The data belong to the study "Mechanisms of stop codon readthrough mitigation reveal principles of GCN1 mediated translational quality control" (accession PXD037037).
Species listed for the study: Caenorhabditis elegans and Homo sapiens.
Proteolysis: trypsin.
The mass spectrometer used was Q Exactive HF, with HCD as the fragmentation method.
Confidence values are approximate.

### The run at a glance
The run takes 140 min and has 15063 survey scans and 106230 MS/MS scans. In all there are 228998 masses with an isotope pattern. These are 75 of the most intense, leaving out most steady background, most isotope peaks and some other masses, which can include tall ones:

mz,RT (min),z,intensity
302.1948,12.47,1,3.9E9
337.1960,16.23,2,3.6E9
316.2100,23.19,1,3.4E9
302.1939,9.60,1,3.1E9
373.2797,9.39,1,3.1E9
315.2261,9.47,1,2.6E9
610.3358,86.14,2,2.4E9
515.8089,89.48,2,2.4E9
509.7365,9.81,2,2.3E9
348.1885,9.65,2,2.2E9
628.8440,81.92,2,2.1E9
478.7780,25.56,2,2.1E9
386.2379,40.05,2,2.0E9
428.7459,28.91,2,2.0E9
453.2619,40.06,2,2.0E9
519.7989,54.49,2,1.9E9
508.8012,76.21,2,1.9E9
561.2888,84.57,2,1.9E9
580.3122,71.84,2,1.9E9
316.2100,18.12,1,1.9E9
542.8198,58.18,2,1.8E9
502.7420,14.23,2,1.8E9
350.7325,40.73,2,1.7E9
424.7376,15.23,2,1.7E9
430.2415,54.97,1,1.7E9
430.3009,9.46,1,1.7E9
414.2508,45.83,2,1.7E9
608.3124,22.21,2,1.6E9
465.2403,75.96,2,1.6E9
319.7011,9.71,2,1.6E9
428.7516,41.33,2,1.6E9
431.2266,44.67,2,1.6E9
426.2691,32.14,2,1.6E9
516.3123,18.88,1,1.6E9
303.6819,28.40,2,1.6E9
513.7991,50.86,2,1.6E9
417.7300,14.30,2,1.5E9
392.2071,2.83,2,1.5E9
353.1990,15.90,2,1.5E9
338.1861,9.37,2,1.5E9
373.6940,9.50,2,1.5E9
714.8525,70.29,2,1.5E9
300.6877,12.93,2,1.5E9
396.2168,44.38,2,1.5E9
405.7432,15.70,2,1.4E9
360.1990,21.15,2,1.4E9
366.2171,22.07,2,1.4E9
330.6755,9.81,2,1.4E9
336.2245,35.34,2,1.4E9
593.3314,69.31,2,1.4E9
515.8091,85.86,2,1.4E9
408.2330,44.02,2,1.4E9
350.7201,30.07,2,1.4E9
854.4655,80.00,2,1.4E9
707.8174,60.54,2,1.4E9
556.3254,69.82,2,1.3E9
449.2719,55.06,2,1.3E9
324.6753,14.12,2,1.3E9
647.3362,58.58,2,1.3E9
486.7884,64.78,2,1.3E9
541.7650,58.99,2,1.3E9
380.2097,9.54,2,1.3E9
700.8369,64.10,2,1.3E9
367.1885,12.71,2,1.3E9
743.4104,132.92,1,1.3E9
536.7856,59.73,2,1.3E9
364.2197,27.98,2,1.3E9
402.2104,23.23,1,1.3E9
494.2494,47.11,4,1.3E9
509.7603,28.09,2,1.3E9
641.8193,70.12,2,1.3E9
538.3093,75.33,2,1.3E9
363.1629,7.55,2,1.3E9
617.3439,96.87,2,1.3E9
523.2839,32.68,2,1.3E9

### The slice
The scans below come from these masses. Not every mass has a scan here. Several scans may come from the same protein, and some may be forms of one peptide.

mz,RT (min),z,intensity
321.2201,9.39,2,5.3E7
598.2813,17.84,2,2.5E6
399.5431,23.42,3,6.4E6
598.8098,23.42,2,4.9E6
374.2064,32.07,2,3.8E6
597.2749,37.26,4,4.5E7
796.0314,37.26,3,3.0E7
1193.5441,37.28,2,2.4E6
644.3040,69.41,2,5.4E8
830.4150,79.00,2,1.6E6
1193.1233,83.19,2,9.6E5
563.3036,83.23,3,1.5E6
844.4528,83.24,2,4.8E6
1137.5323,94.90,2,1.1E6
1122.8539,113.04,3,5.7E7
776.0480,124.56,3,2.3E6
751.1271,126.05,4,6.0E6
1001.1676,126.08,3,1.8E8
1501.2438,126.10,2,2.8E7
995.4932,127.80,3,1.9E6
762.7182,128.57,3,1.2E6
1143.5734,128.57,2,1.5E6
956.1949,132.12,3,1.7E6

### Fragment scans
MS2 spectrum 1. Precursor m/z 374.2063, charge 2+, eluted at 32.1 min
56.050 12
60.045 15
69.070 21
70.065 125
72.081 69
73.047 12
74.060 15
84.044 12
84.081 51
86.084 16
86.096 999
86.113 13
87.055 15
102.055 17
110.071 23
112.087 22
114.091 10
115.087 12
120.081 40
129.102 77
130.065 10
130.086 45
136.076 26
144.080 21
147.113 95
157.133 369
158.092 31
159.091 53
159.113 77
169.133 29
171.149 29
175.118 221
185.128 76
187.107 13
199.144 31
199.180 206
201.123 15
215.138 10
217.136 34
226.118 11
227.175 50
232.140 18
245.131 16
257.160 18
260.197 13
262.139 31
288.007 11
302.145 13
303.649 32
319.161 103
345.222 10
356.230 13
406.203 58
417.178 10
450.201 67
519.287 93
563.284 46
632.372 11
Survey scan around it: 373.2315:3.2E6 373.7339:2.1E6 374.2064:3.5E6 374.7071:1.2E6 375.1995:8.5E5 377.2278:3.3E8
Proposed peptide: AILMGDK (98%)
What each peak is: 147.113 is y1 +K, 262.139 is y2 +D, 319.161 is y3 +G, 450.201 is y4 +M, 563.284 is y5 +L, 185.128 is b2 +AI, 129.102 is y1-H2O, 130.086 is y1-NH3, 157.133 is a2, 199.180 is internal-IL-CO, 217.136 is internal-LM-CO, 227.175 is internal-IL, 245.131 is internal-LM, 417.178 is internal-LMGD, 84.081 is Imm-K-NH3, 86.096 is Imm-L/I

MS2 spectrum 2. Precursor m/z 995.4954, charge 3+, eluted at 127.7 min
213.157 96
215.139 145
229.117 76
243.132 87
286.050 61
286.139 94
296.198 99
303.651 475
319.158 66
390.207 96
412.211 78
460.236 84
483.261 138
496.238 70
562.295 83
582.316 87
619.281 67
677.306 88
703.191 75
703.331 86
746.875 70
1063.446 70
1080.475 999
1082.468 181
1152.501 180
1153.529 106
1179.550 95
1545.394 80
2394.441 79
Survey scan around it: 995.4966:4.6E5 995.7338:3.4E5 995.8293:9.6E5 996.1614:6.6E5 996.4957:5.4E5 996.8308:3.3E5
Proposed peptide: no confident match

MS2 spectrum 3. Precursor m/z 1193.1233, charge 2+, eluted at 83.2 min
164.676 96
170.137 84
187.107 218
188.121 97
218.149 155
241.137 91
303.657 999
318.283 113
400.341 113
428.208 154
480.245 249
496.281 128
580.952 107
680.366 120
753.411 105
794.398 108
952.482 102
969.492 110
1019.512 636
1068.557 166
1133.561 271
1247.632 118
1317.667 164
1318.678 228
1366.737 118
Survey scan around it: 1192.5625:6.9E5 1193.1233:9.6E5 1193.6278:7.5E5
Proposed peptide: LIGDAAK[Carboxymethyl]NQVALNPQNTVFDAK (35%)
What each peak is: 218.149 is y2 +AK, 480.245 is y4 +FD, 680.366 is y6 +TV, 794.398 is y7 +N, 1019.512 is y9 +PQ, 1133.561 is y10 +N, 1317.667 is y12 +AL, 969.492 is b9, 1068.557 is b10 +V, 1366.737 is b13 +ALN, 952.482 is b9-NH3, 1318.678 is y12 isotope

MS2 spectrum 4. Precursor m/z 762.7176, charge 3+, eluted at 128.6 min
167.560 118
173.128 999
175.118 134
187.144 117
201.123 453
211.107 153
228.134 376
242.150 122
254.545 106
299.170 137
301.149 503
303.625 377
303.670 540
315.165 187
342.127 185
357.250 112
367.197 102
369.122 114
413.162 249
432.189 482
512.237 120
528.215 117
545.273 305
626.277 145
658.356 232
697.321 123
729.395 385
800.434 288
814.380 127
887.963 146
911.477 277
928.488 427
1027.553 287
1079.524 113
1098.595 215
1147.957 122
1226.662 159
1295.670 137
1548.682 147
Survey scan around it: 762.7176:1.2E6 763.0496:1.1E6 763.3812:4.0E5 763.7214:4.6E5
Proposed peptide: SINPDEAVAYGAAVQAAILMGD[Dehydrated]K (90%)
What each peak is: 301.149 is y3 +GD[Dehydrated]K, 432.189 is y4 +M, 545.273 is y5 +L, 658.356 is y6 +I, 729.395 is y7 +A, 800.434 is y8 +A, 928.488 is y9 +Q, 1027.553 is y10 +V, 1098.595 is y11 +A, 1226.662 is y13 +GA, 201.123 is b2 +SI, 315.165 is b3 +N, 173.128 is a2, 228.134 is internal-IN, 242.150 is internal-AVA, 299.170 is internal-AVQ, 342.127 is internal-PDE, 413.162 is internal-PDEA, 512.237 is internal-PDEAV

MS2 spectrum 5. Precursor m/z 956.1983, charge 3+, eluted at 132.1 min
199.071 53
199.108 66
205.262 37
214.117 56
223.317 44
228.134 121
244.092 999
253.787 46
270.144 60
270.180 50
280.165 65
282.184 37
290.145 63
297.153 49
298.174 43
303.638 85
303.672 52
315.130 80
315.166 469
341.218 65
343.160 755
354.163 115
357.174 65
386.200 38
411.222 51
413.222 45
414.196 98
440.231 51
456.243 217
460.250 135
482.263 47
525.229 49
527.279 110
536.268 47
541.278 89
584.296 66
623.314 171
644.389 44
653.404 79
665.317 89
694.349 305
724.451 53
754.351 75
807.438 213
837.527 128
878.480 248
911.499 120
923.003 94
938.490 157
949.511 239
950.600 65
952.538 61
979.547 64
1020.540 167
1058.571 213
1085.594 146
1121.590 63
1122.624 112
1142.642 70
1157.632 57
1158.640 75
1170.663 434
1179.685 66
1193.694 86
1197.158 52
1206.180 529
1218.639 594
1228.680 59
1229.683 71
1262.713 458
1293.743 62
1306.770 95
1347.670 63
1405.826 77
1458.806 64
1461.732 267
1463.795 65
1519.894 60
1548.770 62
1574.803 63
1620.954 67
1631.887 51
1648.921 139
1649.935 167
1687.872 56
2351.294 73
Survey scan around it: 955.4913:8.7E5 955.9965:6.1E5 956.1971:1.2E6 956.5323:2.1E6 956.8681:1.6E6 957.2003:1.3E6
Proposed peptide: DAGVIAGLNVLRIINEPTAAAIAYGLDR (99%)
What each peak is: 290.145 is y2 +DR, 460.250 is y4 +GL, 623.314 is y5 +Y, 694.349 is y6 +A, 807.438 is y7 +I, 878.480 is y8 +A, 949.511 is y9 +A, 1020.540 is y10 +A, 1121.590 is y11 +T, 1218.639 is y12 +P, 1347.670 is y13 +E, 1461.732 is y14 +N, 1574.803 is y15 +I, 1687.872 is y16 +I, 1085.594 is y20 2+, 1170.663 is y22 2+ +GL, 1206.180 is y23 2+ +A, 1262.713 is y24 2+ +I, 244.092 is b3 +DAG, 343.160 is b4 +V, 456.243 is b5 +I, 527.279 is b6 +A, 584.296 is b7 +G, 1179.685 is b12, 1405.826 is b14 +II, 1519.894 is b15 +N, 1648.921 is b16 +E, 1122.624 is b23 2+, 386.200 is y3-NH3, 1197.158 is y23-H2O 2+, 1631.887 is b16-NH3, 315.166 is a4, 199.108 is internal-PT, 214.117 is internal-NV, 228.134 is internal-LN, 270.144 is internal-PTA, 270.180 is internal-GVI, 341.218 is internal-IIN, 357.174 is internal-INE, 1649.935 is b16 isotope

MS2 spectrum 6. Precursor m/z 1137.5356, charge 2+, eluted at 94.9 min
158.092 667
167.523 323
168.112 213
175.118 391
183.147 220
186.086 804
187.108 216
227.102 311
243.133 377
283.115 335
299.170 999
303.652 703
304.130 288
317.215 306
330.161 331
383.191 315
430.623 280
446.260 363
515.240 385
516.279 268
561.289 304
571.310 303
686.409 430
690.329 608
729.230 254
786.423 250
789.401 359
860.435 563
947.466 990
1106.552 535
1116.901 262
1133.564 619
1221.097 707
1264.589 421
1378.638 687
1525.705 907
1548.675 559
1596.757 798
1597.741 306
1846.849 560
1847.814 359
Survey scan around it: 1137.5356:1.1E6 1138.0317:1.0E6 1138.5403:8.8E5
Proposed peptide: NALESYAFNMK[Carboxymethyl]SAVEDEGLK (75%)
What each peak is: 317.215 is y3 +GLK, 446.260 is y4 +E, 561.289 is y5 +D, 690.329 is y6 +E, 789.401 is y7 +V, 860.435 is y8 +A, 947.466 is y9 +S, 1133.564 is y10 +K[Carboxymethyl], 1264.589 is y11 +M, 1378.638 is y12 +N, 1525.705 is y13 +F, 1596.757 is y14 +A, 1846.849 is y16 +SY, 186.086 is b2 +NA, 299.170 is b3 +L, 515.240 is b5 +ES, 158.092 is a2, 243.133 is internal-LE

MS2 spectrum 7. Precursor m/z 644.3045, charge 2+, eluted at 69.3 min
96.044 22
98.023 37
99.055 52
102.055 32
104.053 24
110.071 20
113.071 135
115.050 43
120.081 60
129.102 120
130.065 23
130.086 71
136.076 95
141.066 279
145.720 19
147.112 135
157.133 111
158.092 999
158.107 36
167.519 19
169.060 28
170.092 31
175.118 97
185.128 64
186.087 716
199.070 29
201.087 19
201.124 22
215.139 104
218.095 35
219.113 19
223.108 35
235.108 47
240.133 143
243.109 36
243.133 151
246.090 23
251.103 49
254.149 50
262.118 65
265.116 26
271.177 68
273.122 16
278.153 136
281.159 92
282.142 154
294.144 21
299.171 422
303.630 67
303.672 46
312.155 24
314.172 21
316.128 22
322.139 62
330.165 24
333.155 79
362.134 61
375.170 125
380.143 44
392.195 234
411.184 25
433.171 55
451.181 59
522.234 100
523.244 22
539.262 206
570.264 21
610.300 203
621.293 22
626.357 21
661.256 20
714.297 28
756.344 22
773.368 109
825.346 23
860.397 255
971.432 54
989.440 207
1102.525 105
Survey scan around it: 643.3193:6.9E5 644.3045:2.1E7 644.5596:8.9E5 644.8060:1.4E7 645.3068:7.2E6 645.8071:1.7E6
Proposed peptide: NALESYAFNMK (99%)
What each peak is: 147.112 is y1 +K, 278.153 is y2 +M, 392.195 is y3 +N, 539.262 is y4 +F, 610.300 is y5 +A, 773.368 is y6 +Y, 860.397 is y7 +S, 989.440 is y8 +E, 1102.525 is y9 +L, 186.087 is b2 +NA, 299.171 is b3 +L, 129.102 is y1-H2O, 130.086 is y1-NH3, 375.170 is y3-NH3, 522.234 is y4-NH3, 756.344 is y6-NH3, 971.432 is y8-H2O, 169.060 is b2-NH3, 281.159 is b3-H2O, 282.142 is b3-NH3, 411.184 is b4-NH3, 158.092 is a2, 271.177 is a3, 157.133 is internal-AL-CO, 185.128 is internal-AL, 215.139 is internal-LE-CO, 218.095 is internal-NM-CO, 219.113 is internal-AF, 223.108 is internal-SY-CO, 235.108 is internal-YA, 243.133 is internal-LE, 246.090 is internal-NM, 251.103 is internal-SY, 262.118 is internal-FN, 312.155 is internal-LES-H2O, 314.172 is internal-ALE, 322.139 is internal-SYA, 330.165 is internal-LES, 333.155 is internal-AFN, 362.134 is internal-ESY-H2O, 380.143 is internal-ESY, 451.181 is internal-ESYA, 102.055 is Imm-E, 104.053 is Imm-M, 120.081 is Imm-F, 136.076 is Imm-Y

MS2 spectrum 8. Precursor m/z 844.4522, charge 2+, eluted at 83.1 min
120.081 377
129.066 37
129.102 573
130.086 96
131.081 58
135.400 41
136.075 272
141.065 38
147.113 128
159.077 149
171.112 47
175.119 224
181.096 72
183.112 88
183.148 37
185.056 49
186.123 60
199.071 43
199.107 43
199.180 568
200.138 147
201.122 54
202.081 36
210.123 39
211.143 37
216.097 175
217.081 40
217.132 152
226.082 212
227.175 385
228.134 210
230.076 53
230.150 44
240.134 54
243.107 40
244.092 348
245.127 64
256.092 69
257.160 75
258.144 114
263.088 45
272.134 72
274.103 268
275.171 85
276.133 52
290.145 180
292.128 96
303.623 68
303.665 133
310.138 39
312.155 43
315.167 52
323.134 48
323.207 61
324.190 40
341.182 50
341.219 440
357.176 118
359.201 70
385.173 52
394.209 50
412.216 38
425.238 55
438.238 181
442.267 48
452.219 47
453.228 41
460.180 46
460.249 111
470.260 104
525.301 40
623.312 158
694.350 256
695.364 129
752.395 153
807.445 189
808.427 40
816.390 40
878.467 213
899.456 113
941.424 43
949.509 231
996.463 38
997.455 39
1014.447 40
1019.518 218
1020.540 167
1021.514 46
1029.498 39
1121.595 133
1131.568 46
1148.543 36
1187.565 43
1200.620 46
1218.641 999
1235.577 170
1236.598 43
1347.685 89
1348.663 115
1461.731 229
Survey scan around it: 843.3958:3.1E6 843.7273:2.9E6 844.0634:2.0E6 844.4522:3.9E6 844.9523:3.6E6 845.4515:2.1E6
Compared with scan 5, the neutral mass is about 1178.68 Da lighter. Recurring here: scan 5's y6, y8, y9, y10, y11, y12, y13 and y14. Moved by the same mass: that scan's b15 to 341.219 (b3 here).
Proposed peptide: IINEPTAAAIAYGLDR (99%)
What each peak is: 175.119 is y1 +R, 290.145 is y2 +D, 460.249 is y4 +GL, 623.312 is y5 +Y, 694.350 is y6 +A, 878.467 is y8 +AI, 949.509 is y9 +A, 1020.540 is y10 +A, 1121.595 is y11 +T, 1218.641 is y12 +P, 1347.685 is y13 +E, 1461.731 is y14 +N, 227.175 is b2 +II, 341.219 is b3 +N, 470.260 is b4 +E, 272.134 is y2-H2O, 323.207 is b3-H2O, 324.190 is b3-NH3, 453.228 is b4-NH3, 199.180 is a2, 442.267 is a4, 171.112 is internal-GL, 181.096 is internal-PT-H2O, 199.107 is internal-PT, 200.138 is internal-IN-CO, 216.097 is internal-NE-CO, 226.082 is internal-NE-H2O, 228.134 is internal-IN, 244.092 is internal-NE, 292.128 is internal-AYG, 315.167 is internal-TAAA, 341.182 is internal-PTAA, 357.176 is internal-INE, 412.216 is internal-PTAAA, 525.301 is internal-PTAAAI, 136.075 is Imm-Y

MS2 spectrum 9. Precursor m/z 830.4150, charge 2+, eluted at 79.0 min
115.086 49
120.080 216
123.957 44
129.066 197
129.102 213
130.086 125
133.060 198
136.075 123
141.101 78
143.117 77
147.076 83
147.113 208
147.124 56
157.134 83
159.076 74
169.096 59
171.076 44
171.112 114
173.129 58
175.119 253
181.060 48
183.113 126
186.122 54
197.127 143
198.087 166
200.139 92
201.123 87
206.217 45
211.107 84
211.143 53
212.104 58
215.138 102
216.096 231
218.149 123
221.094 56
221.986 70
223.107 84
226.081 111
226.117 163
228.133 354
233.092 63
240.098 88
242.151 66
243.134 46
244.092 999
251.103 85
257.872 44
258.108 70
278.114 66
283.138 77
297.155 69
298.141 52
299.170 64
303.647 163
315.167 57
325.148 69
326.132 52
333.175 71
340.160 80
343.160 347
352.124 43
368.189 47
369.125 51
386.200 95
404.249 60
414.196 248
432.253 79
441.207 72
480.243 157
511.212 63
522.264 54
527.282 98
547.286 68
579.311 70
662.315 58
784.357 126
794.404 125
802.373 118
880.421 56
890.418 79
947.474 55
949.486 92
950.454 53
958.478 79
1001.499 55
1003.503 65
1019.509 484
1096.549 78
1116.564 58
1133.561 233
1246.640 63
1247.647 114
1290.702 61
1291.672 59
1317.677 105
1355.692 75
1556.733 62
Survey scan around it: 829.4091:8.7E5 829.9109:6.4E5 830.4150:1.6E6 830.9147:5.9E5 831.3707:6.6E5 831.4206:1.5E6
Proposed peptide: N[Deamidated]QVALNPQNTVFDAK (75%); NQ[Deamidated]VALNPQNTVFDAK (20%)
What each peak is, taking the likeliest candidate: 147.113 is y1 +K, 218.149 is y2 +A, 333.175 is y3 +D, 480.243 is y4 +F, 579.311 is y5 +V, 794.404 is y7 +NT, 1019.509 is y9 +PQ, 1133.561 is y10 +N, 1246.640 is y11 +L, 1317.677 is y12 +A, 244.092 is b2 +N[Deamidated]Q, 343.160 is b3 +V, 414.196 is b4 +A, 527.282 is b5 +L, 129.102 is y1-H2O, 130.086 is y1-NH3, 200.139 is y2-H2O, 201.123 is y2-NH3, 1001.499 is y9-H2O, 226.081 is b2-H2O, 325.148 is b3-H2O, 326.132 is b3-NH3, 216.096 is a2, 315.167 is a3, 386.200 is a4, 143.117 is internal-VA-CO, 171.112 is internal-VA, 212.104 is internal-NP, 226.117 is internal-PQ, 228.133 is internal-QV, 299.170 is internal-QVA, 340.160 is internal-NPQ, 441.207 is internal-PQNT, 120.080 is Imm-F

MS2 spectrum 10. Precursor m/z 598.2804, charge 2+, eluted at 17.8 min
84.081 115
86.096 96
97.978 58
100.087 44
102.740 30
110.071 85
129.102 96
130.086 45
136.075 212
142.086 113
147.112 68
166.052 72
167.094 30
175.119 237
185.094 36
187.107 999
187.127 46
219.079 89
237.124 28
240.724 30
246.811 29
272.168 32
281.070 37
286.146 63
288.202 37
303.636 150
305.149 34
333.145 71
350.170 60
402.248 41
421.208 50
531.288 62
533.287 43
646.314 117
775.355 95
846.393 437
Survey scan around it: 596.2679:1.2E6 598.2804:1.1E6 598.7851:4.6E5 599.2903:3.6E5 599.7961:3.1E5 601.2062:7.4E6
Proposed peptide: YK[Carboxymethyl]AEDEVQR (75%)
What each peak is: 175.119 is y1 +R, 402.248 is y3 +VQ, 531.288 is y4 +E, 646.314 is y5 +D, 775.355 is y6 +E, 846.393 is y7 +A, 350.170 is b2 +YK[Carboxymethyl], 421.208 is b3 +A, 333.145 is b5 2+ +ED, 286.146 is y2-NH3, 136.075 is Imm-Y

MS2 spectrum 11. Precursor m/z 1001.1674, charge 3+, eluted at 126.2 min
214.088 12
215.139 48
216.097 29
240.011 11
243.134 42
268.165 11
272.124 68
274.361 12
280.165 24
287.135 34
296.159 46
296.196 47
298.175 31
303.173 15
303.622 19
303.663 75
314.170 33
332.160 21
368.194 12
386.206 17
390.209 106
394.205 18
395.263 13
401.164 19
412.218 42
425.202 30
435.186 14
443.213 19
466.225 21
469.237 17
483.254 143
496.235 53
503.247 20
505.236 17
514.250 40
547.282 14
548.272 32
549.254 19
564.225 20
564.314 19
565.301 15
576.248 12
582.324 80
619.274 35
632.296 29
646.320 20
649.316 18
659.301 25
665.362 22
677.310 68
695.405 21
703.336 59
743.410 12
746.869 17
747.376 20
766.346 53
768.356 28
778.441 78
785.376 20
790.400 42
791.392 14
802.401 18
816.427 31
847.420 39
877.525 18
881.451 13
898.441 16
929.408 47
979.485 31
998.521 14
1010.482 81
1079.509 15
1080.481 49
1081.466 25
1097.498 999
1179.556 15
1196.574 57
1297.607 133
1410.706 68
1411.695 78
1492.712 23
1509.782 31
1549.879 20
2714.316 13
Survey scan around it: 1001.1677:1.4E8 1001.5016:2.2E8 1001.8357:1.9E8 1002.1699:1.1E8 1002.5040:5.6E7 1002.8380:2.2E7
Proposed peptide: EIAEAYLGYPVTNAVITVPAYFNDSQR (99%)
What each peak is: 303.173 is y2 +QR, 390.209 is y3 +S, 505.236 is y4 +D, 619.274 is y5 +N, 766.346 is y6 +F, 929.408 is y7 +Y, 1097.498 is y9 +PA, 549.254 is y9 2+, 1196.574 is y10 +V, 1297.607 is y11 +T, 649.316 is y11 2+, 1410.706 is y12 +I, 1509.782 is y13 +V, 898.441 is y16 2+ +TNA, 243.134 is b2 +EI, 314.170 is b3 +A, 443.213 is b4 +E, 514.250 is b5 +A, 677.310 is b6 +Y, 790.400 is b7 +L, 847.420 is b8 +G, 1010.482 is b9 +Y, 1492.712 is b14, 1080.481 is y9-NH3, 1179.556 is y10-NH3, 746.869 is y13-NH3 2+, 296.159 is b3-H2O, 425.202 is b4-H2O, 496.235 is b5-H2O, 659.301 is b6-H2O, 215.139 is a2, 216.097 is internal-TN, 268.165 is internal-VPA, 272.124 is internal-AEA, 280.165 is internal-PVT-H2O, 287.135 is internal-TNA, 298.175 is internal-PVT, 332.160 is internal-PAY, 386.206 is internal-VTNA, 412.218 is internal-PVTN, 435.186 is internal-AEAY, 483.254 is internal-PVTNA, 582.324 is internal-PVTNAV, 747.376 is y13-NH3 2+ isotope

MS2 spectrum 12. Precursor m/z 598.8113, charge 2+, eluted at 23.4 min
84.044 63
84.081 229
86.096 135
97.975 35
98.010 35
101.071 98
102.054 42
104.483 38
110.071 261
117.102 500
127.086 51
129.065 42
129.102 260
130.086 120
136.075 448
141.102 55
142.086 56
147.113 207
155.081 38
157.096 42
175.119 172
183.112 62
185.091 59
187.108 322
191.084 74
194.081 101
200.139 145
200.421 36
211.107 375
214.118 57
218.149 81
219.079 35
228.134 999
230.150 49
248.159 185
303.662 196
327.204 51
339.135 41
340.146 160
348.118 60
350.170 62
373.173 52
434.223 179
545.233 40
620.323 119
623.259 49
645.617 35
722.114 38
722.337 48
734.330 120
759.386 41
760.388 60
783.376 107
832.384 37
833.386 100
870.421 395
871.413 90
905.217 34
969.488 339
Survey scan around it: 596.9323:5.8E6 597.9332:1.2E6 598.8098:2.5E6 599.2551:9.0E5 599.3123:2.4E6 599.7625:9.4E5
Proposed peptide: VQVSYK[Carboxymethyl]GETK (75%)
What each peak is: 147.113 is y1 +K, 248.159 is y2 +T, 434.223 is y4 +GE, 620.323 is y5 +K[Carboxymethyl], 870.421 is y7 +SY, 969.488 is y8 +V, 228.134 is b2 +VQ, 327.204 is b3 +V, 129.102 is y1-H2O, 130.086 is y1-NH3, 230.150 is y2-H2O, 211.107 is b2-NH3, 200.139 is a2, 187.108 is internal-VS, 350.170 is internal-YK[Carboxymethyl], 373.173 is internal-K[Carboxymethyl]GE, 84.044 is Imm-E-H2O, 84.081 is Imm-K-NH3, 101.071 is Imm-Q, 102.054 is Imm-E, 136.075 is Imm-Y

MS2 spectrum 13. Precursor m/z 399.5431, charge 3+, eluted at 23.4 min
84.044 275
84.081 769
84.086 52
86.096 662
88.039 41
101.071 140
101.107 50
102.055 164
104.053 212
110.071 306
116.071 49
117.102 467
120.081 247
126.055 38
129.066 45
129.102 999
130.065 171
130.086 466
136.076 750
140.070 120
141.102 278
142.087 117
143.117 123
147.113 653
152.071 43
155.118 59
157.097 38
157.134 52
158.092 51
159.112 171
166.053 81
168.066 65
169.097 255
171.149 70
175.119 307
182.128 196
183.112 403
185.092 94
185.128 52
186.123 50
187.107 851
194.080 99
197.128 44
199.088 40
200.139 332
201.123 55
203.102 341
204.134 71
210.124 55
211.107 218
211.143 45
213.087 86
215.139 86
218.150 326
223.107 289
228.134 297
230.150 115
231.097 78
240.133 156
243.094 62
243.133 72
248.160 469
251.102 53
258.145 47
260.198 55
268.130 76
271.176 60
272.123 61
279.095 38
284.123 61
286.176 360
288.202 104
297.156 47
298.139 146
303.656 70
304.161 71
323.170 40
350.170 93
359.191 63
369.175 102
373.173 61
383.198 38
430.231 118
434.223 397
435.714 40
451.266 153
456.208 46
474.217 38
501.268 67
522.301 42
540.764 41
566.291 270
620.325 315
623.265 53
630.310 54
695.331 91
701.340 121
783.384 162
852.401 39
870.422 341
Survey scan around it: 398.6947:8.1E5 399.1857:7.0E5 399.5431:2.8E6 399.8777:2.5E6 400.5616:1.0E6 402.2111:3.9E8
Proposed peptide: VQVSYK[Carboxymethyl]GETK (75%)
What each peak is: 147.113 is y1 +K, 248.160 is y2 +T, 434.223 is y4 +GE, 620.325 is y5 +K[Carboxymethyl], 783.384 is y6 +Y, 870.422 is y7 +S, 435.714 is y7 2+, 228.134 is b2 +VQ, 129.102 is y1-H2O, 130.086 is y1-NH3, 230.150 is y2-H2O, 116.071 is y2-NH3 2+, 359.191 is y3-H2O, 852.401 is y7-H2O, 540.764 is y9-NH3 2+, 210.124 is b2-H2O, 211.107 is b2-NH3, 200.139 is a2, 350.170 is internal-VSY, 373.173 is internal-K[Carboxymethyl]GE, 474.217 is internal-K[Carboxymethyl]GET, 84.044 is Imm-E-H2O, 84.081 is Imm-K-NH3, 101.071 is Imm-Q, 101.107 is Imm-K, 102.055 is Imm-E, 136.076 is Imm-Y

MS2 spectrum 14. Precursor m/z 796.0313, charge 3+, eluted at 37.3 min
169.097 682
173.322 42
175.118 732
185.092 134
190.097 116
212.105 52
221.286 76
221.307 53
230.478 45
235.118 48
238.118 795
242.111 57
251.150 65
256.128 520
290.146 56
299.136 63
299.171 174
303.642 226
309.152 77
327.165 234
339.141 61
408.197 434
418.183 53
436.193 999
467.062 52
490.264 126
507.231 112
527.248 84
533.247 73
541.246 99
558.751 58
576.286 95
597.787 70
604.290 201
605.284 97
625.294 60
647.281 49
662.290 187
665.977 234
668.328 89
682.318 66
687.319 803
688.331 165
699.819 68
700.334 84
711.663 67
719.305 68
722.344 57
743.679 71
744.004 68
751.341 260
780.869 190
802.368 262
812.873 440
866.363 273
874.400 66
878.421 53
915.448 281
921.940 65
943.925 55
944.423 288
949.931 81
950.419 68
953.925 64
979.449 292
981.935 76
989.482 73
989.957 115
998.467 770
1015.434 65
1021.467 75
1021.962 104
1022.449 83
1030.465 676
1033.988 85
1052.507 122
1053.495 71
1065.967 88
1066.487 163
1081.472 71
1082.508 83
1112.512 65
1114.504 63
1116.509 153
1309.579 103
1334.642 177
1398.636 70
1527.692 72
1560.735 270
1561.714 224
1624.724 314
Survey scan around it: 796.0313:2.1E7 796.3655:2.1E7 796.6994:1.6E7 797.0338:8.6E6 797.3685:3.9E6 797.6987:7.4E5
Proposed peptide: ASPAPGSGHPEGPGAHLDM[Oxidation]NSLDR (99%)
What each peak is: 175.118 is y1 +R, 290.146 is y2 +D, 490.264 is y4 +SL, 751.341 is y6 +M[Oxidation]N, 866.363 is y7 +D, 979.449 is y8 +L, 1116.509 is y9 +H, 558.751 is y9 2+, 1398.636 is y13, 699.819 is y13 2+, 1527.692 is y14 +E, 1624.724 is y15 +P, 812.873 is y15 2+, 981.935 is y19 2+, 1030.465 is y20 2+ +P, 1065.967 is y21 2+ +A, 1114.504 is y22 2+ +P, 256.128 is b3 +ASP, 327.165 is b4 +A, 625.294 is b8, 802.368 is y7-CH4SO, 915.448 is y8-CH4SO, 1052.507 is y9-CH4SO, 1334.642 is y13-CH4SO, 1560.735 is y15-CH4SO, 780.869 is y15-CH4SO 2+, 944.423 is y18-H2O 2+, 949.931 is y19-CH4SO 2+, 998.467 is y20-CH4SO 2+, 1021.467 is y20-H2O 2+, 1021.962 is y20-NH3 2+, 1033.988 is y21-CH4SO 2+, 1082.508 is y22-CH4SO 2+, 238.118 is b3-H2O, 309.152 is b4-H2O, 299.171 is a4, 242.111 is internal-PGS, 299.136 is internal-PGSG, 339.141 is internal-GSGH, 436.193 is internal-PGSGH, 533.247 is internal-PGSGHP

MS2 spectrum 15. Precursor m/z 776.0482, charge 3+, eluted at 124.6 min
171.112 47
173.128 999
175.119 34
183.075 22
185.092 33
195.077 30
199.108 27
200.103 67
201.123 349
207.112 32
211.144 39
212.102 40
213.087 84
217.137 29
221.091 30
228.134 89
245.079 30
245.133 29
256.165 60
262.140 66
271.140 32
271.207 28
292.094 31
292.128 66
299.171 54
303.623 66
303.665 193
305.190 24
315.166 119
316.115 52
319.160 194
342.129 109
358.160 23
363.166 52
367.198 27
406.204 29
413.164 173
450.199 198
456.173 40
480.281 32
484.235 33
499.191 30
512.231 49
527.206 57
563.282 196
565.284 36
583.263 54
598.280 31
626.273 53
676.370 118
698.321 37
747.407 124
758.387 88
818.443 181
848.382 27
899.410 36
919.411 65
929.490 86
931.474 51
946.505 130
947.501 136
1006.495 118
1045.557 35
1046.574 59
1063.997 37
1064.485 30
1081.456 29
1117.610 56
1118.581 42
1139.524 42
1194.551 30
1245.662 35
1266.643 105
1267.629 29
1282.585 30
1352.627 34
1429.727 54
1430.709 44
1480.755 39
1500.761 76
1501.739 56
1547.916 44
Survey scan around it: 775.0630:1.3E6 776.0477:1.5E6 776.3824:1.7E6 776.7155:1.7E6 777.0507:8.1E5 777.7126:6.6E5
Relative to scan 1, the neutral mass is about 1578.72 Da heavier. Recurring here: that scan's y2, y3, y4 and y5.
Proposed peptide: SINPDEAVAYGAAVQAAILMGDK + a sodium ion in place of a proton (+21.982 Da) (site open) (90%)
What each peak is: 262.140 is y2 +DK, 319.160 is y3 +G, 450.199 is y4 +M, 563.282 is y5 +L, 676.370 is y6 +I, 747.407 is y7 +A, 818.443 is y8 +A, 946.505 is y9 +Q, 1045.557 is y10 +V, 1006.495 is y20 2+, 201.123 is b2 +SI, 315.166 is b3 +N, 848.382 is b8, 919.411 is b9 +A, 173.128 is a2, 171.112 is internal-AV, 200.103 is internal-QA, 212.102 is internal-NP, 217.137 is internal-LM-CO, 221.091 is internal-YG, 228.134 is internal-IN, 245.133 is internal-LM, 256.165 is internal-AAI, 271.140 is internal-QAA, 292.128 is internal-AYG, 299.171 is internal-AVQ, 363.166 is internal-AYGA, 947.501 is y9 isotope

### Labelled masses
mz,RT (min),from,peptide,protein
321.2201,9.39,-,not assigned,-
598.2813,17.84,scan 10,YK[Carboxymethyl]AEDEVQR (uncertain),"HSPA1A (or a close relative), if the peptide is right"
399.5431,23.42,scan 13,VQVSYK[Carboxymethyl]GETK (uncertain),"HSPA1A, if the peptide is right"
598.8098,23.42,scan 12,VQVSYK[Carboxymethyl]GETK (uncertain),"HSPA1A, if the peptide is right"
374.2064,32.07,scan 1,AILMGDK,HSPA1A (or a close relative)
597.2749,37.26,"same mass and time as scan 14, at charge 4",ASPAPGSGHPEGPGAHLDM[Oxidation]NSLDR,TOMM70
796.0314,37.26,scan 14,ASPAPGSGHPEGPGAHLDM[Oxidation]NSLDR,TOMM70
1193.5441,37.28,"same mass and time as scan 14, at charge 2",ASPAPGSGHPEGPGAHLDM[Oxidation]NSLDR,TOMM70
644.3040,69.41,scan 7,NALESYAFNMK,HSPA1A (or a close relative)
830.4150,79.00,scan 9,N[Deamidated]QVALNPQNTVFDAK (site uncertain),HSPA1A
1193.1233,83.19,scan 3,LIGDAAK[Carboxymethyl]NQVALNPQNTVFDAK (only a guess),"HSPA1A, if the peptide is right"
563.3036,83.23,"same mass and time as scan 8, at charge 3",IINEPTAAAIAYGLDR,HSPA1A (or a close relative)
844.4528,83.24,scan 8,IINEPTAAAIAYGLDR,HSPA1A (or a close relative)
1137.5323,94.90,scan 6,NALESYAFNMK[Carboxymethyl]SAVEDEGLK (uncertain),"HSPA1A, if the peptide is right"
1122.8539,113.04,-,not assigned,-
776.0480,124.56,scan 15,SINPDEAVAYGAAVQAAILMGDK with a sodium ion in place of a proton (+21.982 Da) (unlocalised),HSPA1A (or a close relative)
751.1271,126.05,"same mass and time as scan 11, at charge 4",EIAEAYLGYPVTNAVITVPAYFNDSQR,HSPA1A
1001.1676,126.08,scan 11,EIAEAYLGYPVTNAVITVPAYFNDSQR,HSPA1A
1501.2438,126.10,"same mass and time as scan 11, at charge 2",EIAEAYLGYPVTNAVITVPAYFNDSQR,HSPA1A
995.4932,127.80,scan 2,not assigned,-
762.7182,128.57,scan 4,SINPDEAVAYGAAVQAAILMGD[Dehydrated]K,HSPA1A (or a close relative)
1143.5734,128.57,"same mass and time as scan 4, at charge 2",SINPDEAVAYGAAVQAAILMGD[Dehydrated]K,HSPA1A (or a close relative)
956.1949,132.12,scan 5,DAGVIAGLNVLRIINEPTAAAIAYGLDR,HSPA1A

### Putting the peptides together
- Scans 1, 4, 5, 7, 8, 9, 11 and 15: 7 peptides of Heat shock 70 kDa protein 1A (HSPA1A, P0DMV8, Homo sapiens). These scans cover residues 57-71, 129-155, 160-187, 362-384 and 540-550 of its 641 residues. 4 of the peptides could also come from a close relative. Scans 3, 6, 10, 12 and 13 may belong here too.